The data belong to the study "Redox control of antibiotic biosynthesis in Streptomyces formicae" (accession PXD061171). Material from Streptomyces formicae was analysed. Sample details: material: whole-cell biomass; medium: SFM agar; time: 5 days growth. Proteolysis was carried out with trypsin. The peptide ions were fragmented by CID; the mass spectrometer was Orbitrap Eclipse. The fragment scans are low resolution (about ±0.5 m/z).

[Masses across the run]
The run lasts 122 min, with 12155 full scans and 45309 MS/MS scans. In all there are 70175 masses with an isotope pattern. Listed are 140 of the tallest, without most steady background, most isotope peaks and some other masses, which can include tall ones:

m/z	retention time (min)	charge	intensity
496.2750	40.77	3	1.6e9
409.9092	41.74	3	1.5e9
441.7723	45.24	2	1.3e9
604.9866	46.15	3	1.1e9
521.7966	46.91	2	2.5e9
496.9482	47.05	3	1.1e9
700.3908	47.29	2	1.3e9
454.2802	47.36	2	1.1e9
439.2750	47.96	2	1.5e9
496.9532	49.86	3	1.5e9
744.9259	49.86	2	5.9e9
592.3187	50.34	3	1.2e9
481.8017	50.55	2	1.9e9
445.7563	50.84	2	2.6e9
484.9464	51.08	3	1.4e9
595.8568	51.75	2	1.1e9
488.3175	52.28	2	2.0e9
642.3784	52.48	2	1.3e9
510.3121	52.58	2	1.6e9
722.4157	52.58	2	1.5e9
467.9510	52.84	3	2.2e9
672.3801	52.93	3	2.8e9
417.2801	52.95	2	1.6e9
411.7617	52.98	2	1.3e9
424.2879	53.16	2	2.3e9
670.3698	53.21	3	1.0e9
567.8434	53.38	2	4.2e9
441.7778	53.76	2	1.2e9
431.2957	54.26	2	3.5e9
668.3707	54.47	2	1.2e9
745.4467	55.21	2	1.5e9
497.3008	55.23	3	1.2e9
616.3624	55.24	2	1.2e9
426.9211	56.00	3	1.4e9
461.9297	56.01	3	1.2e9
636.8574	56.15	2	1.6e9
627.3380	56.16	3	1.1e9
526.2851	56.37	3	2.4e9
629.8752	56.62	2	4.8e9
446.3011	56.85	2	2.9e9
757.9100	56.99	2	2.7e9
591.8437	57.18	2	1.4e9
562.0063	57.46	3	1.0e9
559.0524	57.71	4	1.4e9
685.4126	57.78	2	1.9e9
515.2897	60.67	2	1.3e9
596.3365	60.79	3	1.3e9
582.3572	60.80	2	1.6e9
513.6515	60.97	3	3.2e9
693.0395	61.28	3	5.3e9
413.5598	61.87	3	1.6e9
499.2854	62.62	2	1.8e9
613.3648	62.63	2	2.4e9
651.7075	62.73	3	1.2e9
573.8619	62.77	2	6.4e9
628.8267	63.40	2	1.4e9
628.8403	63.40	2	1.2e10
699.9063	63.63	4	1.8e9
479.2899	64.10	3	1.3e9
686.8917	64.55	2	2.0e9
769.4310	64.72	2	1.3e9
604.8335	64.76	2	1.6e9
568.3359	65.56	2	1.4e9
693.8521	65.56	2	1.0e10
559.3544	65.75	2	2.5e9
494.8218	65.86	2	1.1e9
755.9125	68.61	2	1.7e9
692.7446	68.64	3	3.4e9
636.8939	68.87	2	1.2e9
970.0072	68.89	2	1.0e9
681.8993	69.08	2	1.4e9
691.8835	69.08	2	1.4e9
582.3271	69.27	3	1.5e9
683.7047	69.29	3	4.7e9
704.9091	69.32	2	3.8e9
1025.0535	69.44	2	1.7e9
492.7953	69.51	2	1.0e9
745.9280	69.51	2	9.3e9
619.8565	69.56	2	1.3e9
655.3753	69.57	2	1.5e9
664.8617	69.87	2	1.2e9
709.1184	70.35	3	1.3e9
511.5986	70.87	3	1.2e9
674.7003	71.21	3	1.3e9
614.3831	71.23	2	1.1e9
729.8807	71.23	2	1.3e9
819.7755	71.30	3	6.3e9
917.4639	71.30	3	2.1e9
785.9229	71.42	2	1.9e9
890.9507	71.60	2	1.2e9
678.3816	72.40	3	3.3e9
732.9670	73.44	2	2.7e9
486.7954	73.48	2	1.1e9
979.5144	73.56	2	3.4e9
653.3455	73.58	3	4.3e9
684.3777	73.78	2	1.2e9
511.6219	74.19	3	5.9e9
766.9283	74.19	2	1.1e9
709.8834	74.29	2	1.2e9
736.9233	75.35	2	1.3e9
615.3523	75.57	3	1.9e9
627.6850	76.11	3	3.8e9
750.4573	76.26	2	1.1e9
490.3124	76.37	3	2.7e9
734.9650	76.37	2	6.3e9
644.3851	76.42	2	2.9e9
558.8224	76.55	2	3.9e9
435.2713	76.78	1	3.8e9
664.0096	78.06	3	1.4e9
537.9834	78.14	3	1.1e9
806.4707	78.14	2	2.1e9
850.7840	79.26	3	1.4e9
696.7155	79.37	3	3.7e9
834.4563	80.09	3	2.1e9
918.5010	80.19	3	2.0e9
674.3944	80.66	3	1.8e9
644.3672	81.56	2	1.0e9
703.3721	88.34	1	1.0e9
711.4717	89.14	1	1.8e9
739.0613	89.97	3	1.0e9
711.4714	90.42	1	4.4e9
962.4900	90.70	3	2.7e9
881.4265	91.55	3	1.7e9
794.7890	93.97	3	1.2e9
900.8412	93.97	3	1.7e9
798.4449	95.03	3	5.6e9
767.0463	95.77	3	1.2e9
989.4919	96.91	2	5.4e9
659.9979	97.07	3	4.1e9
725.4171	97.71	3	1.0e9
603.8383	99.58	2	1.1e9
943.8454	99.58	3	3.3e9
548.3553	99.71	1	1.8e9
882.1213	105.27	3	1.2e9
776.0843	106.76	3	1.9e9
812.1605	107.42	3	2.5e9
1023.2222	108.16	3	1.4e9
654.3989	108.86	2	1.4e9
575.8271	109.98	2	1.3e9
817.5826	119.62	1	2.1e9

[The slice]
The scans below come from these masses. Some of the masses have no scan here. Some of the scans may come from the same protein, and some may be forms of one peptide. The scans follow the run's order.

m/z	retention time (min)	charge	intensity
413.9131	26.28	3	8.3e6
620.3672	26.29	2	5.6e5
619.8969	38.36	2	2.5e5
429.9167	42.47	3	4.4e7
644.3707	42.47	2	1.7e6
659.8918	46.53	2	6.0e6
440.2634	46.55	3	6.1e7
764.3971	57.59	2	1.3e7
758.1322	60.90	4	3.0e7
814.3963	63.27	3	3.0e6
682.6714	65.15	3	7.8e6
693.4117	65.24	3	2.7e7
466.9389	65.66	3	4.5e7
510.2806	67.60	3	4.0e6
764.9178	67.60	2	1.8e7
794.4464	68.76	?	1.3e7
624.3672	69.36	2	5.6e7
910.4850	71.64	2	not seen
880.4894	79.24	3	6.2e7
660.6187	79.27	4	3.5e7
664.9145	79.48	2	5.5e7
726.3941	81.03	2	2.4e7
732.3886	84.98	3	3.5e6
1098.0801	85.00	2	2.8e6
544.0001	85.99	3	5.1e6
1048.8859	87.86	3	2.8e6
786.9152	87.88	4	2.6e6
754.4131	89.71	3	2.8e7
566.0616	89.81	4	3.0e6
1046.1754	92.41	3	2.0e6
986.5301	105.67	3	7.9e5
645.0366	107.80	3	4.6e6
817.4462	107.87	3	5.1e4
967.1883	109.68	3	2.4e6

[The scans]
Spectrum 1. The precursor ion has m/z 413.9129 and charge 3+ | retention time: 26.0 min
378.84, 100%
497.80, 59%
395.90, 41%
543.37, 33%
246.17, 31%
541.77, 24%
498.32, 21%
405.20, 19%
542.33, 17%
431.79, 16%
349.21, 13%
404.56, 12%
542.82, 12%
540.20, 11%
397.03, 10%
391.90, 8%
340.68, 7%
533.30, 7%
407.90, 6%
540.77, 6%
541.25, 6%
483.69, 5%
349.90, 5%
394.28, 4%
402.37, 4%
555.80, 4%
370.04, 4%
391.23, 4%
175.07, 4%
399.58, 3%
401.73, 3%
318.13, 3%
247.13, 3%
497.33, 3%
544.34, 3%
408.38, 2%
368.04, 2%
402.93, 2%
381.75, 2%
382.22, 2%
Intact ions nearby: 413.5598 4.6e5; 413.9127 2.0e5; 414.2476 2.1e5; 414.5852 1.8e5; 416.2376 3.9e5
Potential peptides:
1. (tmtpro)-VHRPAEAR (near certain, 99%)
Ions assigned:
m/z 175.07: y1+
m/z 246.17: y2+
m/z 349.21: b3++
m/z 404.56: b1+
m/z 497.80: b6++
m/z 543.37: y5+
m/z 544.34: y5+ isotope

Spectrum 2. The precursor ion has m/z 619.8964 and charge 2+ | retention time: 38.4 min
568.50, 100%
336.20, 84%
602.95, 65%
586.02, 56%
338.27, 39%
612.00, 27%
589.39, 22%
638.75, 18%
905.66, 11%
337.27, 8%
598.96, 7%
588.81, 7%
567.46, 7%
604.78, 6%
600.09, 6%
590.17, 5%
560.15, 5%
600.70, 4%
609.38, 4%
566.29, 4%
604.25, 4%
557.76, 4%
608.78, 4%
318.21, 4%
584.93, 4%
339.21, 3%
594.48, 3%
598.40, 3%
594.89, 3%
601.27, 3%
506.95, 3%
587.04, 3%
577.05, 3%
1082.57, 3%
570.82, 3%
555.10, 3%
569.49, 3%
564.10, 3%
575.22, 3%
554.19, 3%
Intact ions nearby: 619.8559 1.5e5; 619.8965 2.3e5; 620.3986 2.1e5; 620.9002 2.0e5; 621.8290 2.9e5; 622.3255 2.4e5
Potential peptides: not identified

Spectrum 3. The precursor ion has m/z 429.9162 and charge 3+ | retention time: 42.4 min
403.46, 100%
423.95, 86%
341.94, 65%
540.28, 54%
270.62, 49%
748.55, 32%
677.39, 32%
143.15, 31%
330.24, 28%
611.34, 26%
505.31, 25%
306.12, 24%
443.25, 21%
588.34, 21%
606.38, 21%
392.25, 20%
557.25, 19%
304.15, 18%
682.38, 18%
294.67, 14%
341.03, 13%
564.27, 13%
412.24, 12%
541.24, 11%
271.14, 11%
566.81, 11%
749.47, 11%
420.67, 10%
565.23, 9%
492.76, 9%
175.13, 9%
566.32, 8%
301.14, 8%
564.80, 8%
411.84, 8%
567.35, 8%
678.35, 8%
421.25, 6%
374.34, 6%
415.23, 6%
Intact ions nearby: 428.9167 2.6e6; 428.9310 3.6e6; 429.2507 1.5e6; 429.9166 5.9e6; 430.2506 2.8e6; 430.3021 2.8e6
Potential peptides:
1. (tmtpro)-SLTAAHVER (near certain, 99%)
Ions assigned:
m/z 175.13: y1+
m/z 270.62: y4++
m/z 304.15: y2+
m/z 306.12: y5++
m/z 330.24: b4-H2O++
m/z 341.94: y6++
m/z 392.25: b1+ or y7++
m/z 423.95: p-H2O+++
m/z 443.25: b6++
m/z 492.76: b7++
m/z 505.31: b2+
m/z 540.28: y4+
m/z 541.24: y4+ isotope
m/z 557.25: b8++
m/z 588.34: b3-H2O+
m/z 606.38: b3+
m/z 611.34: y5+
m/z 677.39: b4+
m/z 678.35: b4+ isotope
m/z 682.38: y6+
m/z 748.55: b5+
m/z 749.47: b5+ isotope

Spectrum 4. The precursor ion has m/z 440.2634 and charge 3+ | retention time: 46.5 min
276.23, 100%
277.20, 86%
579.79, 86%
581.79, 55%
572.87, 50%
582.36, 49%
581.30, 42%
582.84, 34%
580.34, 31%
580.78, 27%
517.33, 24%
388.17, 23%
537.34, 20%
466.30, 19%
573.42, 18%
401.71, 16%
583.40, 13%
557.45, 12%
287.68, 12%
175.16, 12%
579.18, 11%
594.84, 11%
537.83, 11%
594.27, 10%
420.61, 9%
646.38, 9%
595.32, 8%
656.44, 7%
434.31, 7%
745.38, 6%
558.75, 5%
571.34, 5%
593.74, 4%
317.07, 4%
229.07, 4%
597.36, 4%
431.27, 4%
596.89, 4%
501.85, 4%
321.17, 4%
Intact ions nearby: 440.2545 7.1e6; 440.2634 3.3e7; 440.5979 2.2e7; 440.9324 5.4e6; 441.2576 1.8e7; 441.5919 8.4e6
Potential peptides:
1. (tmtpro)-LRVEEAAAR (near certain, 99%)
Ions assigned:
m/z 175.16: y1+
m/z 229.07: y2-NH3+
m/z 287.68: b2++
m/z 317.07: y3+
m/z 388.17: y4+
m/z 401.71: b4++
m/z 434.31: p-H2O+++
m/z 466.30: b5++
m/z 501.85: b6++
m/z 517.33: y5+
m/z 537.34: b7++
m/z 557.45: b2-NH3+
m/z 572.87: b8++
m/z 646.38: y6+
m/z 656.44: b3-NH3+
m/z 745.38: y7+

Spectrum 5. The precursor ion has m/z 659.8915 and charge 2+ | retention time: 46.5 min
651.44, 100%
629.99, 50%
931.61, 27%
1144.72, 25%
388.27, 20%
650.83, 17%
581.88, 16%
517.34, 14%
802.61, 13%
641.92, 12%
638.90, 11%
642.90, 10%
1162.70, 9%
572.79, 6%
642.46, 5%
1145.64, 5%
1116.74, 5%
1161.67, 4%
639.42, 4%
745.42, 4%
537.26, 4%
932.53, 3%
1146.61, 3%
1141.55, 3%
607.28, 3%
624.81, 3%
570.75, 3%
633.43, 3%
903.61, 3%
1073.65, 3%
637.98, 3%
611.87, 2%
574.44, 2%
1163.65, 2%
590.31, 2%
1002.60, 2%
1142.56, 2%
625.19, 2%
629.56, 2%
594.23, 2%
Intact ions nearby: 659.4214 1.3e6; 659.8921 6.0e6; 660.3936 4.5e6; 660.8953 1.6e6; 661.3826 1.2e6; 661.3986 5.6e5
Same neutral mass as scan 4, in a different charge state and at about the same time. Shared peaks include that scan's y4+, y5+ and y7+.
Potential peptides:
1. (tmtpro)-LRVEEAAAR (near certain, 99%)
Ions assigned:
m/z 388.27: y4+
m/z 517.34: y5+
m/z 574.44: b2+
m/z 650.83: p-H2O++
m/z 745.42: y7+
m/z 802.61: b4+
m/z 903.61: a5+
m/z 931.61: b5+
m/z 932.53: b5+ isotope
m/z 1002.60: b6+
m/z 1073.65: b7+
m/z 1116.74: a8+
m/z 1144.72: b8+
m/z 1145.64: b8+ isotope

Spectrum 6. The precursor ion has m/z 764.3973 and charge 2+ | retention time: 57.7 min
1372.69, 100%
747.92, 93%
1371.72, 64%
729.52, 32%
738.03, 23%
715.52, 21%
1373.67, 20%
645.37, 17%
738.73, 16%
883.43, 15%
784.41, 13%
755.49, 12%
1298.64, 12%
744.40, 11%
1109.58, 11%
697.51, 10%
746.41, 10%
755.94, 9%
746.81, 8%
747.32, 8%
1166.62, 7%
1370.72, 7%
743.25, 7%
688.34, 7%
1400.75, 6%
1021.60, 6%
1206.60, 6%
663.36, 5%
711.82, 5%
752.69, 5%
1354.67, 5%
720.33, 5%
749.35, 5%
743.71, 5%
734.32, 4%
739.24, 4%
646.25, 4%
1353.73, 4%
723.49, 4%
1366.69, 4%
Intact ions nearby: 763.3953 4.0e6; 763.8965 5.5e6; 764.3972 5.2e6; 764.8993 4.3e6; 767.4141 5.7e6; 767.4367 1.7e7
Potential peptides:
1. (tmtpro)-GGPEVGGYGQFR (very likely, 90%)
Ions assigned:
m/z 645.37: b4+
m/z 646.25: b4+ isotope
m/z 744.40: b5+
m/z 755.49: p-H2O++
m/z 784.41: y7+
m/z 883.43: y8+
m/z 1021.60: b8+
m/z 1109.58: y10+
m/z 1166.62: y11+
m/z 1206.60: b10+
m/z 1353.73: b11+

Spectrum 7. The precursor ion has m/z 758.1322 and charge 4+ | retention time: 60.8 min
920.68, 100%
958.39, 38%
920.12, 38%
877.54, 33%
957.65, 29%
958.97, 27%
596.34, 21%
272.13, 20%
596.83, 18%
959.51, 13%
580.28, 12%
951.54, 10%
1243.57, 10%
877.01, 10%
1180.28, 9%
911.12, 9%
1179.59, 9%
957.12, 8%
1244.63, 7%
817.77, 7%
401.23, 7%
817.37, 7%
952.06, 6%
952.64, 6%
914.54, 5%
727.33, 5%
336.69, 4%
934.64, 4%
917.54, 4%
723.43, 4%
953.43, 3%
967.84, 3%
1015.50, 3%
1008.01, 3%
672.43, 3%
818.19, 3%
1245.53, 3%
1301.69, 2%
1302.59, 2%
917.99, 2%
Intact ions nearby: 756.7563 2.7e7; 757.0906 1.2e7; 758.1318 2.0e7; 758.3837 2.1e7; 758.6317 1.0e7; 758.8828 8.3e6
Potential peptides:
1. (tmtpro)-C(cam)DFC(cam)QIDTGK(tmtpro)PQALDRDEPR (near certain, 99%)
Ions assigned:
m/z 272.13: y2+
m/z 336.69: y5++
m/z 401.23: y3+
m/z 580.28: b2+
m/z 596.34: y13+++
m/z 672.43: y5+
m/z 727.33: b3+
m/z 817.77: y18+++
m/z 877.54: b17+++
m/z 917.54: b10++
m/z 920.12: b18+++
m/z 951.54: y14++
m/z 957.12: b11-H2O++
m/z 1008.01: y15++
m/z 1015.50: b5+
m/z 1179.59: b15++ or y10-NH3+
m/z 1243.57: b7+
m/z 1244.63: b7+ isotope

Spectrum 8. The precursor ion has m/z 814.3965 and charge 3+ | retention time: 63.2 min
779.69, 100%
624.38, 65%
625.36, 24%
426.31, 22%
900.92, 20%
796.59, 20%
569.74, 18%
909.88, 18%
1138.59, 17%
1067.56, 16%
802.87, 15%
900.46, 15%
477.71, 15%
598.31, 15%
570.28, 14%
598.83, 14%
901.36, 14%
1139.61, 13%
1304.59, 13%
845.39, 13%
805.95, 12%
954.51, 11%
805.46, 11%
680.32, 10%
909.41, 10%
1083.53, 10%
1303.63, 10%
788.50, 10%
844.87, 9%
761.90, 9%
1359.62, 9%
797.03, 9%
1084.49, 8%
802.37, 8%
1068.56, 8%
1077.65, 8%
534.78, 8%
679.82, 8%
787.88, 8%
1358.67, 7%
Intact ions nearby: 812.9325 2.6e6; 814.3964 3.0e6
Potential peptides:
1. (tmtpro)-ATIC(cam)GM(ox)IAGYNDTEPTPGPR (very likely, 90%)
Ions assigned:
m/z 426.31: y4+
m/z 624.38: y6+
m/z 625.36: y6+ isotope
m/z 680.32: b10++
m/z 845.39: b13++
m/z 900.46: b14-H2O++
m/z 909.41: b14++
m/z 954.51: b6+
m/z 1067.56: b7+
m/z 1068.56: b7+ isotope
m/z 1083.53: y10+
m/z 1084.49: y10+ isotope
m/z 1138.59: b8+
m/z 1139.61: b8+ isotope
m/z 1303.63: y12+
m/z 1358.67: b10+

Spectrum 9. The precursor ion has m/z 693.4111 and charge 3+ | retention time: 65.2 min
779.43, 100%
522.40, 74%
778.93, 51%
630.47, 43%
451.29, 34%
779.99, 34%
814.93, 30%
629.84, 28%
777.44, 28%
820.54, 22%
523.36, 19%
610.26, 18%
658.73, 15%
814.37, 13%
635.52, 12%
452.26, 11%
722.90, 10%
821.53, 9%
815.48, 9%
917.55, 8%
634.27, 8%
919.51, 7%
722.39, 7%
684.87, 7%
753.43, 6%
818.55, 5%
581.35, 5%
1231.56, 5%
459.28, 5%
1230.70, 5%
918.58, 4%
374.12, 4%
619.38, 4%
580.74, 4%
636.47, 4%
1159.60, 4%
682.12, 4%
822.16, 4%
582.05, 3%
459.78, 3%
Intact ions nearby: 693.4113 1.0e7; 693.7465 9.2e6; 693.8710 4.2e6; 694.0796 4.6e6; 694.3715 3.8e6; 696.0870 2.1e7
Potential peptides:
1. (tmtpro)-VSGAAGAVGGQVGQIAK(tmtpro) (near certain, 99%)
Ions assigned:
m/z 451.29: y1+
m/z 452.26: y1+ isotope
m/z 459.28: b8++
m/z 522.40: y2+
m/z 523.36: y2+ isotope
m/z 581.35: y9++
m/z 619.38: b4+
m/z 629.84: b12++
m/z 635.52: y3+
m/z 636.47: y3+ isotope
m/z 658.73: b13++
m/z 722.90: b14++
m/z 779.43: b15++
m/z 814.93: b16++
m/z 818.55: b7+
m/z 820.54: y5+
m/z 821.53: y5+ isotope
m/z 917.55: b8+
m/z 918.58: b8+ isotope
m/z 919.51: y6+
m/z 1159.60: b11+

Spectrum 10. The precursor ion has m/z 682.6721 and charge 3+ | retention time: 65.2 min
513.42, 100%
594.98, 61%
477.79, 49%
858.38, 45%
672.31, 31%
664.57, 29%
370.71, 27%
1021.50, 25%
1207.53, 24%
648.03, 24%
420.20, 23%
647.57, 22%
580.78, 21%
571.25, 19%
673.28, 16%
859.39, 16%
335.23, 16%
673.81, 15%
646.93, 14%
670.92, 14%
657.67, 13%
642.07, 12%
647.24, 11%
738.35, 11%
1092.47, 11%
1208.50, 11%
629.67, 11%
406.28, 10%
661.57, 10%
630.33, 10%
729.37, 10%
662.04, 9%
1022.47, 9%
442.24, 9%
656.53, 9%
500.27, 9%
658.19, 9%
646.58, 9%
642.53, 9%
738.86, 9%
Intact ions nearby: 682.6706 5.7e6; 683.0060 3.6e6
Potential peptides:
1. (tmtpro)-HVQAVDAYWTSAAEHG (near certain, 99%)
Ions assigned:
m/z 335.23: b3++
m/z 370.71: b4++
m/z 420.20: b5++
m/z 442.24: b1+
m/z 477.79: b6++
m/z 513.42: a2+ or b7++
m/z 571.25: y6+
m/z 594.98: b8++
m/z 657.67: b15+++
m/z 672.31: y7+
m/z 673.28: y7+ isotope
m/z 729.37: b10-H2O++
m/z 738.35: b10++
m/z 858.38: y8+
m/z 859.39: y8+ isotope
m/z 1021.50: y9+
m/z 1022.47: y9+ isotope
m/z 1092.47: y10+
m/z 1207.53: y11+
m/z 1208.50: y11+ isotope

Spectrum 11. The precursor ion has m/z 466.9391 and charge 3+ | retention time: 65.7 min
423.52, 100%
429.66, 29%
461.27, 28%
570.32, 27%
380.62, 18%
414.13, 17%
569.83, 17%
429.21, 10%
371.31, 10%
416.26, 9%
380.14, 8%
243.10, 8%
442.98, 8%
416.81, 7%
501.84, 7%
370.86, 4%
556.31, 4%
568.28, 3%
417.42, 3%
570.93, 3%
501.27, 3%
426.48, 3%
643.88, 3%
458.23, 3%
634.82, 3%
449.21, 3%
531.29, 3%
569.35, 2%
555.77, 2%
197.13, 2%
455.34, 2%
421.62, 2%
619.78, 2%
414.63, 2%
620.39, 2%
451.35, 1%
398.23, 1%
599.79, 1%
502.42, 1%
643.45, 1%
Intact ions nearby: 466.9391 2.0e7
Potential peptides:
1. (tmtpro)-RLAADLGHEL (near certain, 99%)
Ions assigned:
m/z 243.10: y2-H2O+
m/z 380.62: b8+++
m/z 416.26: b5++
m/z 423.52: b9+++
m/z 501.27: b7++
m/z 556.31: b2-H2O+
m/z 568.28: y5+
m/z 570.32: b8++

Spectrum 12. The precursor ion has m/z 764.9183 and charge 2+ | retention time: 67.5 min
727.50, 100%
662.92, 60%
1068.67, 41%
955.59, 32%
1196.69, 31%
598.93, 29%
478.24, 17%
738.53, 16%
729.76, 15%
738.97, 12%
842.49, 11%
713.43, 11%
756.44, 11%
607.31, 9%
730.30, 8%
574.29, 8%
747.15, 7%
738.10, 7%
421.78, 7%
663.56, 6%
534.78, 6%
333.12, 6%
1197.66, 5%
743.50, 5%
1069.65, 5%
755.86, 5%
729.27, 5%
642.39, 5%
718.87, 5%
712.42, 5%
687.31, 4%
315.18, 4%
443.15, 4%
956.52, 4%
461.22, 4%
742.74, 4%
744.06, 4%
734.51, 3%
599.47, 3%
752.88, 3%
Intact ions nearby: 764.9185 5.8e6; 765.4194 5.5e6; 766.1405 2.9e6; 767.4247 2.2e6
Potential peptides:
1. (tmtpro)-SHIAEILQQEG (near certain, 99%)
Ions assigned:
m/z 315.18: y3-H2O+
m/z 333.12: y3+
m/z 421.78: b5++
m/z 443.15: y4-H2O+
m/z 461.22: y4+
m/z 478.24: b6++
m/z 534.78: b7++
m/z 574.29: y5+
m/z 598.93: b8++
m/z 642.39: b3+
m/z 662.92: b9++
m/z 687.31: y6+
m/z 713.43: b4+
m/z 727.50: b10++
m/z 842.49: b5+
m/z 955.59: b6+
m/z 956.52: b6+ isotope
m/z 1068.67: b7+
m/z 1069.65: b7+ isotope
m/z 1196.69: b8+
m/z 1197.66: b8+ isotope

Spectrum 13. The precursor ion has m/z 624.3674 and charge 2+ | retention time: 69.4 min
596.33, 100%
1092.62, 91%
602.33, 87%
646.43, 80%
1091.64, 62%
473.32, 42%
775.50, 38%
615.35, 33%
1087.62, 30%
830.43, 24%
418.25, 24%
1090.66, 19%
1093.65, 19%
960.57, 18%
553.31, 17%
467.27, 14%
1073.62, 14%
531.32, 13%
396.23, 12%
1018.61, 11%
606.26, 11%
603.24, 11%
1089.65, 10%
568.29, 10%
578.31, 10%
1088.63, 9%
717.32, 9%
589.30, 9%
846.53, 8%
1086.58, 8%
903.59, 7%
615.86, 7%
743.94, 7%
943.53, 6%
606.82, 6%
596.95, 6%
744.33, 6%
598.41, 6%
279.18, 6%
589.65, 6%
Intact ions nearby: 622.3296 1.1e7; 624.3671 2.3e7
Potential peptides:
1. (tmtpro)-ILAEEAAAR (long shot, 35%)
2. (tmtpro)-LLDDQALR (long shot, 20%)
3. (tmtpro)-LLADDAAVR (long shot, 20%)
4. (tmtpro)-ILADALGDR (long shot, 10%)
5. something unlisted (long shot, 15%)
More than one sequence is compatible with the scan.
Ions assigned under the best match:
m/z 418.25: b1+
m/z 531.32: b2+
m/z 602.33: b3+
m/z 603.24: b3+ isotope
m/z 615.35: p-H2O++
m/z 646.43: y6+
m/z 717.32: y7+
m/z 830.43: y8+
m/z 903.59: a6+
m/z 1073.62: b8+

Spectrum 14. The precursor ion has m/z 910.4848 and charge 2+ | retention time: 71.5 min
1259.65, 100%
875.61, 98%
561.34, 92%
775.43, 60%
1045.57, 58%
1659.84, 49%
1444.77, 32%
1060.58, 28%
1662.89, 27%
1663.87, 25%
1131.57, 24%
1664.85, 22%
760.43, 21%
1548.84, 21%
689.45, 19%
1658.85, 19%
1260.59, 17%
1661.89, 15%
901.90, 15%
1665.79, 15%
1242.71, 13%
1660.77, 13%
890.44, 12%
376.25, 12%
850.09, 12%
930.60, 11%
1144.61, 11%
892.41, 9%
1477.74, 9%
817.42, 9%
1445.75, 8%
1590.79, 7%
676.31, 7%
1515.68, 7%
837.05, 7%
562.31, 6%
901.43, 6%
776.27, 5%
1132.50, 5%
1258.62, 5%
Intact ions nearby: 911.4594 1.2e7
Potential peptides:
1. (tmtpro)-AGQQAGLDVDAFAPR (near certain, 99%)
Ions assigned:
m/z 376.25: b1+
m/z 561.34: y5+ or b3+
m/z 676.31: y6+
m/z 689.45: b4+
m/z 760.43: b5+
m/z 775.43: y7+
m/z 776.27: y7+ isotope
m/z 817.42: b6+
m/z 890.44: y8+
m/z 901.43: p-H2O++
m/z 930.60: b7+
m/z 1045.57: b8+
m/z 1060.58: y10+
m/z 1131.57: y11+
m/z 1132.50: y11+ isotope
m/z 1144.61: b9+
m/z 1242.71: b10-NH3+ or y12-NH3+
m/z 1259.65: y12+
m/z 1260.59: y12+ isotope
m/z 1444.77: y14+
m/z 1445.75: y14+ isotope
m/z 1477.74: b12+
m/z 1548.84: b13+

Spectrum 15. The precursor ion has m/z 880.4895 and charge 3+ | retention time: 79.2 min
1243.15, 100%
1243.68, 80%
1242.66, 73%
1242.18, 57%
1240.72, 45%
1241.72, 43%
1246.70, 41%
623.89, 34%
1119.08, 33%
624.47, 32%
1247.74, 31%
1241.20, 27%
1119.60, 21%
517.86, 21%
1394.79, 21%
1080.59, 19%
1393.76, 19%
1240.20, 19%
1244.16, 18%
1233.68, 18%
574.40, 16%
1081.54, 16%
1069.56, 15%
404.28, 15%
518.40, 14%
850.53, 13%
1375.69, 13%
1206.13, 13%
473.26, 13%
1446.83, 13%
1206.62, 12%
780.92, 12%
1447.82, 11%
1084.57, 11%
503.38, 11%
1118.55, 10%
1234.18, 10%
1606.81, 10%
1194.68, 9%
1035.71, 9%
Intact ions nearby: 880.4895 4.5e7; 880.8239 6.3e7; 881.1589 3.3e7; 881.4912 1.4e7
Potential peptides:
1. (tmtpro)-VVAFETEIAEPDK(tmtpro)EGGALR (near certain, 99%)
Ions assigned:
m/z 404.28: b1+
m/z 473.26: y5+
m/z 503.38: b2+
m/z 517.86: y7++
m/z 574.40: b3+
m/z 623.89: y9++
m/z 780.92: y12++
m/z 850.53: b5+
m/z 1080.59: b7+
m/z 1081.54: b7+ isotope
m/z 1084.57: b14++
m/z 1119.08: y18++
m/z 1246.70: y9+
m/z 1247.74: y9+ isotope
m/z 1375.69: y10+
m/z 1393.76: b10+
m/z 1446.83: y11+
m/z 1447.82: y11+ isotope

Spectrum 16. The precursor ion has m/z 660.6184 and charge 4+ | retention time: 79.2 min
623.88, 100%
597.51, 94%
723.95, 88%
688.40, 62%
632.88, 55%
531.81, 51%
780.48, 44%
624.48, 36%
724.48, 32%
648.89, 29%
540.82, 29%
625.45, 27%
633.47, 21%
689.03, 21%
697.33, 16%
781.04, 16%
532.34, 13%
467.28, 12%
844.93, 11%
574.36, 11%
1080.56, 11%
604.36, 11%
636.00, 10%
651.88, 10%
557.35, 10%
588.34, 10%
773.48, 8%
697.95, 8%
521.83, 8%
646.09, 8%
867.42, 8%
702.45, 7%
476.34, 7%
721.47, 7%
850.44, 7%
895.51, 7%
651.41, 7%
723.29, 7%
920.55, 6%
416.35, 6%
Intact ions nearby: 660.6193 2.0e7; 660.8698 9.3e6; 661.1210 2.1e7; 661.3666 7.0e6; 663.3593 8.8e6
Same neutral mass as scan 15, in a different charge state and at about the same time. Shared peaks include scan 15's b3+, b5+, b7+, y9++ and y12++.
Potential peptides:
1. (tmtpro)-VVAFETEIAEPDK(tmtpro)EGGALR (near certain, 99%)
Ions assigned:
m/z 416.35: y4+
m/z 476.34: b6++
m/z 540.82: b7++
m/z 574.36: b3+
m/z 597.51: y14+++ or b8++
m/z 623.88: y9++
m/z 632.88: b9++
m/z 688.40: y10++
m/z 697.33: b10++
m/z 721.47: b4+
m/z 723.95: y11++
m/z 780.48: y12++
m/z 844.93: y13++
m/z 850.44: b5+
m/z 895.51: y14++
m/z 1080.56: b7+

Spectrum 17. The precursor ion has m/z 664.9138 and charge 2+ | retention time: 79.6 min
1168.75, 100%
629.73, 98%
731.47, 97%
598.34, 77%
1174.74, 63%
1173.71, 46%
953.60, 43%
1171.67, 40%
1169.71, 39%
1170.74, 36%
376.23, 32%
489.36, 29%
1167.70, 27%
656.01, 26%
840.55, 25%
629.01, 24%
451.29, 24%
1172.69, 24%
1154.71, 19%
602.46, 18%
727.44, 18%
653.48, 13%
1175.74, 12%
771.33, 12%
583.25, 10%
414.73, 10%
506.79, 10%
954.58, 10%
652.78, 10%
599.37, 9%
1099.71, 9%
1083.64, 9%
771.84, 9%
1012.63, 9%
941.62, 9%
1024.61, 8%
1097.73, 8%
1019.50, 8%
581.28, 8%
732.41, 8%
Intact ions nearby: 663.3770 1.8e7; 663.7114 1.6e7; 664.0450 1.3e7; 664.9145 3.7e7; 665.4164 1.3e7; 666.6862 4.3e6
Potential peptides:
1. (tmtpro)-ALLEPLAAAR (near certain, 99%)
Ions assigned:
m/z 376.23: b1+
m/z 489.36: b2+
m/z 581.28: y6-NH3+
m/z 598.34: y6+
m/z 599.37: y6+ isotope
m/z 602.46: b3+
m/z 656.01: p-H2O++
m/z 727.44: y7+
m/z 731.47: b4+
m/z 732.41: b4+ isotope
m/z 840.55: y8+
m/z 941.62: b6+
m/z 953.60: y9+
m/z 954.58: y9+ isotope
m/z 1012.63: b7+
m/z 1083.64: b8+
m/z 1154.71: b9+

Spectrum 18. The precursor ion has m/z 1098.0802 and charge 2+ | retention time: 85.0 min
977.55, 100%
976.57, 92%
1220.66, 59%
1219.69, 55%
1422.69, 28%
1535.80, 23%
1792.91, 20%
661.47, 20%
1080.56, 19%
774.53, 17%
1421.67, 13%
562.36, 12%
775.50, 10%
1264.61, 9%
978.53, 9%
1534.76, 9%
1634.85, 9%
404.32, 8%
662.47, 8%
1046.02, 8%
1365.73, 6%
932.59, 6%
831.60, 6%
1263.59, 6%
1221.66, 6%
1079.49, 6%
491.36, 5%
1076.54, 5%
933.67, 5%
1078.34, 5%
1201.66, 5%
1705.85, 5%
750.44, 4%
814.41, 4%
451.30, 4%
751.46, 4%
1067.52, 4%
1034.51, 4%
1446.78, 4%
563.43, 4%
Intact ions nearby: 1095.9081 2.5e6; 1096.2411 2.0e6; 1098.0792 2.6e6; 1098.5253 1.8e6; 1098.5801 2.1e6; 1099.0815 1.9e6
Potential peptides:
1. (tmtpro)-VSAVLGTGDDPEVAEYLR (near certain, 99%)
Ions assigned:
m/z 404.32: b1+
m/z 451.30: y3+
m/z 491.36: b2+
m/z 562.36: b3+
m/z 563.43: b3+ isotope
m/z 661.47: b4+
m/z 662.47: b4+ isotope
m/z 750.44: y6+
m/z 774.53: b5+
m/z 775.50: b5+ isotope
m/z 831.60: b6+
m/z 932.59: b7+
m/z 976.57: y8+
m/z 1201.66: b10-H2O+
m/z 1219.69: b10+
m/z 1263.59: y11+
m/z 1421.67: y13+
m/z 1534.76: y14+

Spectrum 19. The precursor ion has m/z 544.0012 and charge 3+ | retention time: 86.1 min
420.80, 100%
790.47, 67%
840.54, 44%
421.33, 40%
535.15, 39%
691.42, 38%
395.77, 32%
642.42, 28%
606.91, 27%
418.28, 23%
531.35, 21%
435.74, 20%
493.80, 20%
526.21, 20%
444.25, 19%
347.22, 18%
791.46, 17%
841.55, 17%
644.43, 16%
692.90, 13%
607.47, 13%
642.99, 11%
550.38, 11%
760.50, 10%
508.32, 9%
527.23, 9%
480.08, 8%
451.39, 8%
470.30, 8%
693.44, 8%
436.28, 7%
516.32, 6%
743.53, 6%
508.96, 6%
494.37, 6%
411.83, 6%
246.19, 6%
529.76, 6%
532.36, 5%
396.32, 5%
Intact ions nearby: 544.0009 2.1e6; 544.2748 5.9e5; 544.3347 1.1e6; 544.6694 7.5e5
Potential peptides:
1. (tmtpro)-GITDVPVIIATAR (near certain, 99%)
Ions assigned:
m/z 246.19: y2+
m/z 347.22: y3+
m/z 395.77: b5++
m/z 411.83: y8-H2O++
m/z 418.28: y4+
m/z 420.80: y8++
m/z 444.25: b6++
m/z 470.30: y9++
m/z 493.80: b7++
m/z 531.35: y5+
m/z 532.36: y5+ isotope
m/z 550.38: b8++
m/z 606.91: b9++
m/z 642.42: b10++
m/z 644.43: y6+
m/z 691.42: b4+
m/z 692.90: b11++
m/z 743.53: y7+
m/z 790.47: b5+
m/z 791.46: b5+ isotope
m/z 840.54: y8+
m/z 841.55: y8+ isotope

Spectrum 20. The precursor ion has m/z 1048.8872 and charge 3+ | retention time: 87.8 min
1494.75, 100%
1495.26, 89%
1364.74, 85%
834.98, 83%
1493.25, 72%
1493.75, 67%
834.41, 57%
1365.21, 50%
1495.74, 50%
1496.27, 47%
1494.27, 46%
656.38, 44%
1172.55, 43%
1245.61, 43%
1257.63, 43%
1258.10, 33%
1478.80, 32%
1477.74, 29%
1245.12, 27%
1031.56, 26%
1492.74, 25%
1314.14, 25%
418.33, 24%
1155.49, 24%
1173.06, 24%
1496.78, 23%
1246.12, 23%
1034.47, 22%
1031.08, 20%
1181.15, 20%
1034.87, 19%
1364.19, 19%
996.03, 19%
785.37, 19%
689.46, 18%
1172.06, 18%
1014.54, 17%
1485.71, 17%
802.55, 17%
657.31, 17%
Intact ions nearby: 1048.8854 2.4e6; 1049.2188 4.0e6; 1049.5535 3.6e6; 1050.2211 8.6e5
Potential peptides:
1. (tmtpro)-ITLGIGAGGNGFDATALRPSGEEPWTPR (very likely, 90%)
Ions assigned:
m/z 418.33: b1+
m/z 656.38: y5+
m/z 657.31: y5+ isotope
m/z 689.46: b4+
m/z 785.37: y6+
m/z 802.55: b5+
m/z 834.41: y15++
m/z 996.03: b18++
m/z 1155.49: y10+
m/z 1172.55: y23++
m/z 1245.61: b23++
m/z 1314.14: y26++
m/z 1364.19: y27++
m/z 1477.74: b13+
m/z 1485.71: b27++
m/z 1495.74: y13+

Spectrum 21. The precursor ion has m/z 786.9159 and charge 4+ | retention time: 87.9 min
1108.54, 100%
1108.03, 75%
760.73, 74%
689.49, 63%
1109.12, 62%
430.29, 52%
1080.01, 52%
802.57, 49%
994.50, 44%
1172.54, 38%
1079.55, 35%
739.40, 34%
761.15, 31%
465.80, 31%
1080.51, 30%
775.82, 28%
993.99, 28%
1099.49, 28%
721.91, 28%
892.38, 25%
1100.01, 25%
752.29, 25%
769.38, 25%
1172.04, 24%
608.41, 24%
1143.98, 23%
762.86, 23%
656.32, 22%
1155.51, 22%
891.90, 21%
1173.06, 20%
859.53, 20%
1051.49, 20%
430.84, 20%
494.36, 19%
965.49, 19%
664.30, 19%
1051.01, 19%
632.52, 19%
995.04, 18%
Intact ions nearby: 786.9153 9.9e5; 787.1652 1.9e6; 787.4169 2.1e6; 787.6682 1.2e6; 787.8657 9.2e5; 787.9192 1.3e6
Same neutral mass as scan 20, at another charge and at about the same time. The peaks in common include scan 20's b4+, b5+, y5+, y10+ and y23++.
Potential peptides:
1. (tmtpro)-ITLGIGAGGNGFDATALRPSGEEPWTPR (very likely, 90%)
Ions assigned:
m/z 632.52: b3+
m/z 656.32: y5+
m/z 689.49: b4+
m/z 739.40: y21+++ or b13++
m/z 762.86: y22+++
m/z 802.57: b5+
m/z 859.53: b6+
m/z 892.38: y16++
m/z 965.49: y17++
m/z 993.99: y18++
m/z 1051.49: y19++
m/z 1080.01: y20++
m/z 1108.03: y21++
m/z 1143.98: y22++
m/z 1155.51: y10+
m/z 1172.54: y23++

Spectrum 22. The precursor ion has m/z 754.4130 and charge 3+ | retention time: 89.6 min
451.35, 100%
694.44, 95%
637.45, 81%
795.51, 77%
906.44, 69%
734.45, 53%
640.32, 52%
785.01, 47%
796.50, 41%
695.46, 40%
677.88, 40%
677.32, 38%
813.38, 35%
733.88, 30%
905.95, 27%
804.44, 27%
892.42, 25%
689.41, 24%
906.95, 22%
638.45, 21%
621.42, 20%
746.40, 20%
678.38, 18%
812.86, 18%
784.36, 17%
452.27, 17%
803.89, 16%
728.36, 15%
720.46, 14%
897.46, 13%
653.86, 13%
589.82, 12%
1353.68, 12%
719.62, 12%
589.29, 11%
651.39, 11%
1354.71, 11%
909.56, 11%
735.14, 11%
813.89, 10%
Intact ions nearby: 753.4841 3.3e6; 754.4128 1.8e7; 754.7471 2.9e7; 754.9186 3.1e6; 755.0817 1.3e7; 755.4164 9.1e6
Potential peptides:
1. SHIAEILQQEGFITGWK(tmtpro) (near certain, 99%)
Ions assigned:
m/z 451.35: y1+
m/z 452.27: y1+ isotope
m/z 621.42: y8++
m/z 637.45: y2+
m/z 638.45: y2+ isotope
m/z 651.39: b6+
m/z 677.32: b12++
m/z 694.44: y3+
m/z 695.46: y3+ isotope
m/z 733.88: b13++
m/z 746.40: b7-H2O+
m/z 784.36: b14++
m/z 795.51: y4+
m/z 796.50: y4+ isotope
m/z 803.89: b15-H2O++
m/z 813.38: b15++
m/z 892.42: b8+
m/z 906.44: b16++
m/z 1353.68: b12+
m/z 1354.71: b12+ isotope

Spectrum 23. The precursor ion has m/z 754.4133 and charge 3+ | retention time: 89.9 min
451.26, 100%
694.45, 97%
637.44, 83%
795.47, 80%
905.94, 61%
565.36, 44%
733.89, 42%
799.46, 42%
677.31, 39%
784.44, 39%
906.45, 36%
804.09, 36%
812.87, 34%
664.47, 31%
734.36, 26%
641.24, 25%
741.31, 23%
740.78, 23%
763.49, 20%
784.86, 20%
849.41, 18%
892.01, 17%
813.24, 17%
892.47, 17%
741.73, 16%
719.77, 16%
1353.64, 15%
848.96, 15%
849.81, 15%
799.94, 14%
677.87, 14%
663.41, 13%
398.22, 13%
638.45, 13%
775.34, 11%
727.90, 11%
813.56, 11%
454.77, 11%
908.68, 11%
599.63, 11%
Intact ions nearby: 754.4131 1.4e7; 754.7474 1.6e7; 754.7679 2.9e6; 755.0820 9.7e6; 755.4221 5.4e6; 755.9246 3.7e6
Same precursor as scan 22 and at about the same time. The peaks in common include that scan's b12++, b13++, b14++, b16++, y1+, y2+, y3+ and y4+.
Potential peptides:
1. SHIAEILQQEGFITGWK(tmtpro) (very likely, 90%)
Ions assigned:
m/z 398.22: y4++
m/z 451.26: y1+
m/z 454.77: y5++
m/z 637.44: y2+
m/z 638.45: y2+ isotope
m/z 677.31: b12++
m/z 694.45: y3+
m/z 733.89: b13++
m/z 775.34: b14-H2O++
m/z 784.44: b14++
m/z 795.47: y4+
m/z 804.09: b15-H2O++
m/z 812.87: b15++
m/z 892.47: b8+
m/z 905.94: b16++
m/z 908.68: y5+
m/z 1353.64: b12+

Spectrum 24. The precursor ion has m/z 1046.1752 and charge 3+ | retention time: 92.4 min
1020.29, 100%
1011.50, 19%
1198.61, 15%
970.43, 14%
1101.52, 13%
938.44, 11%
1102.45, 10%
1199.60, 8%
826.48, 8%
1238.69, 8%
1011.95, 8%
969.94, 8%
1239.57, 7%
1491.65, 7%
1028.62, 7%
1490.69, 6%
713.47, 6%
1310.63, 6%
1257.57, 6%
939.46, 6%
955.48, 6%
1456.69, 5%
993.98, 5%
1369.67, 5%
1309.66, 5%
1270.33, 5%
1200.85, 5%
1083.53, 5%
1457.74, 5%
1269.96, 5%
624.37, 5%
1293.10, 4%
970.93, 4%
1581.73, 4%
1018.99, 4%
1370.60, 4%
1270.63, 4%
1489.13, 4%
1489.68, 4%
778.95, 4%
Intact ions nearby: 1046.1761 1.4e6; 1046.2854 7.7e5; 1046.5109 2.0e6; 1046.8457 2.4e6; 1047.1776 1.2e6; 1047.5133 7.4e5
Potential peptides:
1. (tmtpro)-GFGFIEQDGGGPDVFAHYSNIASSGFR (near certain, 99%)
Ions assigned:
m/z 624.37: y6+
m/z 713.47: b4+
m/z 826.48: b5+
m/z 938.44: y9+
m/z 939.46: y9+ isotope
m/z 955.48: b6+
m/z 970.43: y19++
m/z 1101.52: y10+
m/z 1102.45: y10+ isotope
m/z 1198.61: b8+
m/z 1199.60: b8+ isotope
m/z 1309.66: y12+
m/z 1369.67: b11+
m/z 1370.60: b11+ isotope
m/z 1456.69: y13+
m/z 1457.74: y13+ isotope
m/z 1581.73: b13+

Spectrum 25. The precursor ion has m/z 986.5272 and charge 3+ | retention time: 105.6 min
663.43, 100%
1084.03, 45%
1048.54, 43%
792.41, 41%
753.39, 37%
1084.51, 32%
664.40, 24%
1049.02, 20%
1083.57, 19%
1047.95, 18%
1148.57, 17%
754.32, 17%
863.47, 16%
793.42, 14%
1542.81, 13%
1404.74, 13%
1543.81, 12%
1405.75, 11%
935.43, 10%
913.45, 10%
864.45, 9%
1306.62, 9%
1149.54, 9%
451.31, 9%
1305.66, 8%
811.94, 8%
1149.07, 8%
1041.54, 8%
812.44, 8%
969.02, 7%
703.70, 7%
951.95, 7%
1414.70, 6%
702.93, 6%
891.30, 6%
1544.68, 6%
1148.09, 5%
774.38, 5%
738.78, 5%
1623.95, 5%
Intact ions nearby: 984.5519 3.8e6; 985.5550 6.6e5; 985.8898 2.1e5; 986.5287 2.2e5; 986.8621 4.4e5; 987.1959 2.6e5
Potential peptides:
1. (tmtpro)-SDFVPGLEGVVAFETEIAEPDK(tmtpro) (very likely, 90%)
Ions assigned:
m/z 451.31: y1+
m/z 663.43: y3+
m/z 664.40: y3+ isotope
m/z 702.93: b11++
m/z 753.39: b4+
m/z 754.32: b4+ isotope
m/z 774.38: y4-H2O+
m/z 792.41: y4+
m/z 793.42: y4+ isotope
m/z 811.94: b13++
m/z 863.47: y5+
m/z 864.45: y5+ isotope
m/z 1048.54: b17++
m/z 1084.03: b18++
m/z 1148.57: b19++
m/z 1305.66: b10+
m/z 1404.74: b11+
m/z 1405.75: b11+ isotope

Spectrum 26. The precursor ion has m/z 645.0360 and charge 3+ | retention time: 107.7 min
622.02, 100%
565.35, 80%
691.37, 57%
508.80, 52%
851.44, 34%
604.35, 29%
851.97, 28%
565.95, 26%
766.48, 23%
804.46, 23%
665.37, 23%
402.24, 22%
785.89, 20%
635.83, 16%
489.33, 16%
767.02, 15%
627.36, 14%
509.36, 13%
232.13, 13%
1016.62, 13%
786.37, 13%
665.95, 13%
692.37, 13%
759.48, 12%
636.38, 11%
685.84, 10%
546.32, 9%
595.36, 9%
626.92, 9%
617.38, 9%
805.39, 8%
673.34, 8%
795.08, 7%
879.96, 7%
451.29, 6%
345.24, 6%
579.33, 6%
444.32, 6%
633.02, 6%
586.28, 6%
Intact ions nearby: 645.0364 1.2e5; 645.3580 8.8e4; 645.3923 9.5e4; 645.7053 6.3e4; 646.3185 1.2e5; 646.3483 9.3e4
Potential peptides:
1. (tmtpro)-LLDIQELLSDSGIGR (near certain, 99%)
Ions assigned:
m/z 232.13: y2+
m/z 345.24: y3+
m/z 402.24: y4+
m/z 444.32: b5++
m/z 489.33: y5+
m/z 508.80: b6++
m/z 565.35: b7++
m/z 586.28: y6-H2O+
m/z 604.35: y6+
m/z 622.02: b8++
m/z 665.37: b9++
m/z 673.34: y7-H2O+
m/z 691.37: y7+
m/z 692.37: y7+ isotope
m/z 759.48: b4+
m/z 766.48: b11++
m/z 795.08: b12++
m/z 804.46: y8+
m/z 805.39: y8+ isotope
m/z 851.44: b13++
m/z 879.96: b14++
m/z 1016.62: b6+

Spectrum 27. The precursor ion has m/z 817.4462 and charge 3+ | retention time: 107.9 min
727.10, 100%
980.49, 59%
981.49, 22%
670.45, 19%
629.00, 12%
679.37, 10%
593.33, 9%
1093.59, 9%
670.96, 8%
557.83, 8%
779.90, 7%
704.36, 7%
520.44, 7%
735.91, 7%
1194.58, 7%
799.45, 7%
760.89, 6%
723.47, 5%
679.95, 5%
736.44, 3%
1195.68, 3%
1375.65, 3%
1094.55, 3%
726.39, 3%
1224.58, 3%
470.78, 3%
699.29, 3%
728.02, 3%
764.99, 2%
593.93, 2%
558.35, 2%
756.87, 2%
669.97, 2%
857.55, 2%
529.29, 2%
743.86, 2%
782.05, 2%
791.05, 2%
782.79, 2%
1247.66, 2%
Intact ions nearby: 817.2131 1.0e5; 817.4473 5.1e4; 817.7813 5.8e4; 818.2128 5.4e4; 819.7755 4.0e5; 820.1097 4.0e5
Potential peptides:
1. (tmtpro)-LGPDAVTVGAATLPLADFFDR (very likely, 90%)
Ions assigned:
m/z 593.33: b10++
m/z 629.00: b11++
m/z 670.45: b12-H2O++
m/z 679.37: b12++
m/z 699.29: y5+
m/z 727.10: b13-H2O++
m/z 735.91: b13++
m/z 857.55: b6+
m/z 980.49: y8+
m/z 981.49: y8+ isotope
m/z 1093.59: y9+
m/z 1094.55: y9+ isotope
m/z 1194.58: y10+
m/z 1195.68: y10+ isotope

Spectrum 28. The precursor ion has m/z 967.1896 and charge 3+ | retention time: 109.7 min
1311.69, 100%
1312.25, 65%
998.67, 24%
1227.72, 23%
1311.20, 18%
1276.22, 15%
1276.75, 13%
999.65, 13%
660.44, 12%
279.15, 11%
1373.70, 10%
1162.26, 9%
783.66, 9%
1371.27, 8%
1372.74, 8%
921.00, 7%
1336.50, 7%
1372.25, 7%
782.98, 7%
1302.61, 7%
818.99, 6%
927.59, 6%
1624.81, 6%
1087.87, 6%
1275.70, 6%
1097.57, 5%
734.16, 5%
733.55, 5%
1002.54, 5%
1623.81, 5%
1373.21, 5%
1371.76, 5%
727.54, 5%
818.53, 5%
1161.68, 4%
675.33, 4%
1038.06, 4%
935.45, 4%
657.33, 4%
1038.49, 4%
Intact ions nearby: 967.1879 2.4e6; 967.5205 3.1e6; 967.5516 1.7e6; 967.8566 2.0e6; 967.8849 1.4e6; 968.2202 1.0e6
Potential peptides:
1. (tmtpro)-ILEPGLAPGTLVVADDVDLEDLAPY (toss-up, 60%)
2. something unlisted (toss-up, 40%)
Ions assigned:
m/z 279.15: y2+
m/z 660.44: b3+
m/z 733.55: b12++
m/z 782.98: b13++
m/z 818.53: b14++
m/z 927.59: b6+
m/z 935.45: y8+
m/z 998.67: b7+
m/z 999.65: b7+ isotope
m/z 1161.68: b20++
m/z 1275.70: b22++
m/z 1311.69: b23++

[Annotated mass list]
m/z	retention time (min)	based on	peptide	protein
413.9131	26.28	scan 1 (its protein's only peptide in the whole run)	(tmtpro)-VHRPAEAR	Molybdopterin molybdenumtransferase (A0A291Q9C8) (rests on one peptide)
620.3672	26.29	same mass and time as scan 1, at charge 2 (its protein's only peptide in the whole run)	(tmtpro)-VHRPAEAR	Molybdopterin molybdenumtransferase (A0A291Q9C8) (rests on one peptide)
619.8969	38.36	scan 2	unknown	-
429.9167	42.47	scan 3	(tmtpro)-SLTAAHVER	Transcriptional regulator, GntR family (A0A291QHN9)
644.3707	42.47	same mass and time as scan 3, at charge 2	(tmtpro)-SLTAAHVER	Transcriptional regulator, GntR family (A0A291QHN9)
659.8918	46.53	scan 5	(tmtpro)-LRVEEAAAR	methylmalonyl-CoA mutase (A0A291Q1Q7)
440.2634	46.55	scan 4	(tmtpro)-LRVEEAAAR	methylmalonyl-CoA mutase (A0A291Q1Q7)
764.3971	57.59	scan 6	(tmtpro)-GGPEVGGYGQFR	Putative hydroxylase (A0A291QKN3)
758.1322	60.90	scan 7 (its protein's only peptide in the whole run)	(tmtpro)-C(cam)DFC(cam)QIDTGK(tmtpro)PQALDRDEPR	lipA (rests on one peptide)
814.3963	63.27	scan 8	(tmtpro)-ATIC(cam)GM(ox)IAGYNDTEPTPGPR	Oxidoreductase YncB (A0A291Q7N2)
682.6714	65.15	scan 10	(tmtpro)-HVQAVDAYWTSAAEHG	Putative citrate synthase 2 (A0A291QAD6)
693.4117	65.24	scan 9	(tmtpro)-VSGAAGAVGGQVGQIAK(tmtpro)	Oxidoreductase YncB (A0A291Q7N2)
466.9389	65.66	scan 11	(tmtpro)-RLAADLGHEL	methylmalonyl-CoA mutase (A0A291Q1Q7)
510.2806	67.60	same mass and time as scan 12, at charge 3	(tmtpro)-SHIAEILQQEG	rpsH
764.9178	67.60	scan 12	(tmtpro)-SHIAEILQQEG	rpsH
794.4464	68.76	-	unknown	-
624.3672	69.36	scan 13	(tmtpro)-ILAEEAAAR (only a guess)	-
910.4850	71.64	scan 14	(tmtpro)-AGQQAGLDVDAFAPR	methylmalonyl-CoA mutase (A0A291Q1Q7)
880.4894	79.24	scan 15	(tmtpro)-VVAFETEIAEPDK(tmtpro)EGGALR	Putative citrate synthase 2 (A0A291QAD6)
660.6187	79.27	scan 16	(tmtpro)-VVAFETEIAEPDK(tmtpro)EGGALR	Putative citrate synthase 2 (A0A291QAD6)
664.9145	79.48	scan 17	(tmtpro)-ALLEPLAAAR	Transcriptional regulator, GntR family (A0A291QHN9)
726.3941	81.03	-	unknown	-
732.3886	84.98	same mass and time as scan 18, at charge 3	(tmtpro)-VSAVLGTGDDPEVAEYLR	Alpha/beta hydrolase fold (A0A291QKM5)
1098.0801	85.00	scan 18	(tmtpro)-VSAVLGTGDDPEVAEYLR	Alpha/beta hydrolase fold (A0A291QKM5)
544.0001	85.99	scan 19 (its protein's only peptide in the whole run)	(tmtpro)-GITDVPVIIATAR	Putative two-component system response regulator (A0A291Q8T2) (rests on one peptide)
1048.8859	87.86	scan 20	(tmtpro)-ITLGIGAGGNGFDATALRPSGEEPWTPR	Coenzyme F420-dependent N5,N10-methylene tetrahydromethanopterin reductase-related flavin-dependent oxidoreductase (A0A291QC36)
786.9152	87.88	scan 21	(tmtpro)-ITLGIGAGGNGFDATALRPSGEEPWTPR	Coenzyme F420-dependent N5,N10-methylene tetrahydromethanopterin reductase-related flavin-dependent oxidoreductase (A0A291QC36)
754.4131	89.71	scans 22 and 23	SHIAEILQQEGFITGWK(tmtpro)	rpsH
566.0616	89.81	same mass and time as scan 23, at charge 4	SHIAEILQQEGFITGWK(tmtpro)	rpsH
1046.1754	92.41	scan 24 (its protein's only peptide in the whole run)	(tmtpro)-GFGFIEQDGGGPDVFAHYSNIASSGFR	Cold shock protein (A0A291Q671) (rests on one peptide)
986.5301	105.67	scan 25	(tmtpro)-SDFVPGLEGVVAFETEIAEPDK(tmtpro)	Putative citrate synthase 2 (A0A291QAD6)
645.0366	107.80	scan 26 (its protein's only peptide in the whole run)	(tmtpro)-LLDIQELLSDSGIGR	smc (rests on one peptide)
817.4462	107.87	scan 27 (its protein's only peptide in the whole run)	(tmtpro)-LGPDAVTVGAATLPLADFFDR	ROK family transcriptional regulator (A0A291QLW4) (rests on one peptide)
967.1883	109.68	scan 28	(tmtpro)-ILEPGLAPGTLVVADDVDLEDLAPY (uncertain)	O-methyltransferase (A0A291QLE1), if the peptide is right

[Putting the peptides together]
- Scans 3 and 17: 2 peptides of Transcriptional regulator, GntR family (KY5_5976, A0A291QHN9). These scans cover residues 82-91 and 190-198 of its 228 residues.
- Scans 4, 5, 11 and 14: 3 peptides of methylmalonyl-CoA mutase (KY5_0406, A0A291Q1Q7). These scans cover residues 272-286, 447-455 and 724-733 of its 733 residues.
- Scans 8 and 9: 2 peptides of Oxidoreductase YncB (KY5_2485c, A0A291Q7N2). These scans cover residues 159-175 and 250-269 of its 343 residues.
- Scans 10, 15, 16 and 25: 3 peptides of Putative citrate synthase 2 (KY5_3574, A0A291QAD6). These scans cover residues 2-29 and 157-172 of its 366 residues.
- Scans 12, 22 and 23: 2 peptides of Small ribosomal subunit protein uS8 (rpsH, A0ABY3WJI4). These scans cover residues 34-50 of its 132 residues.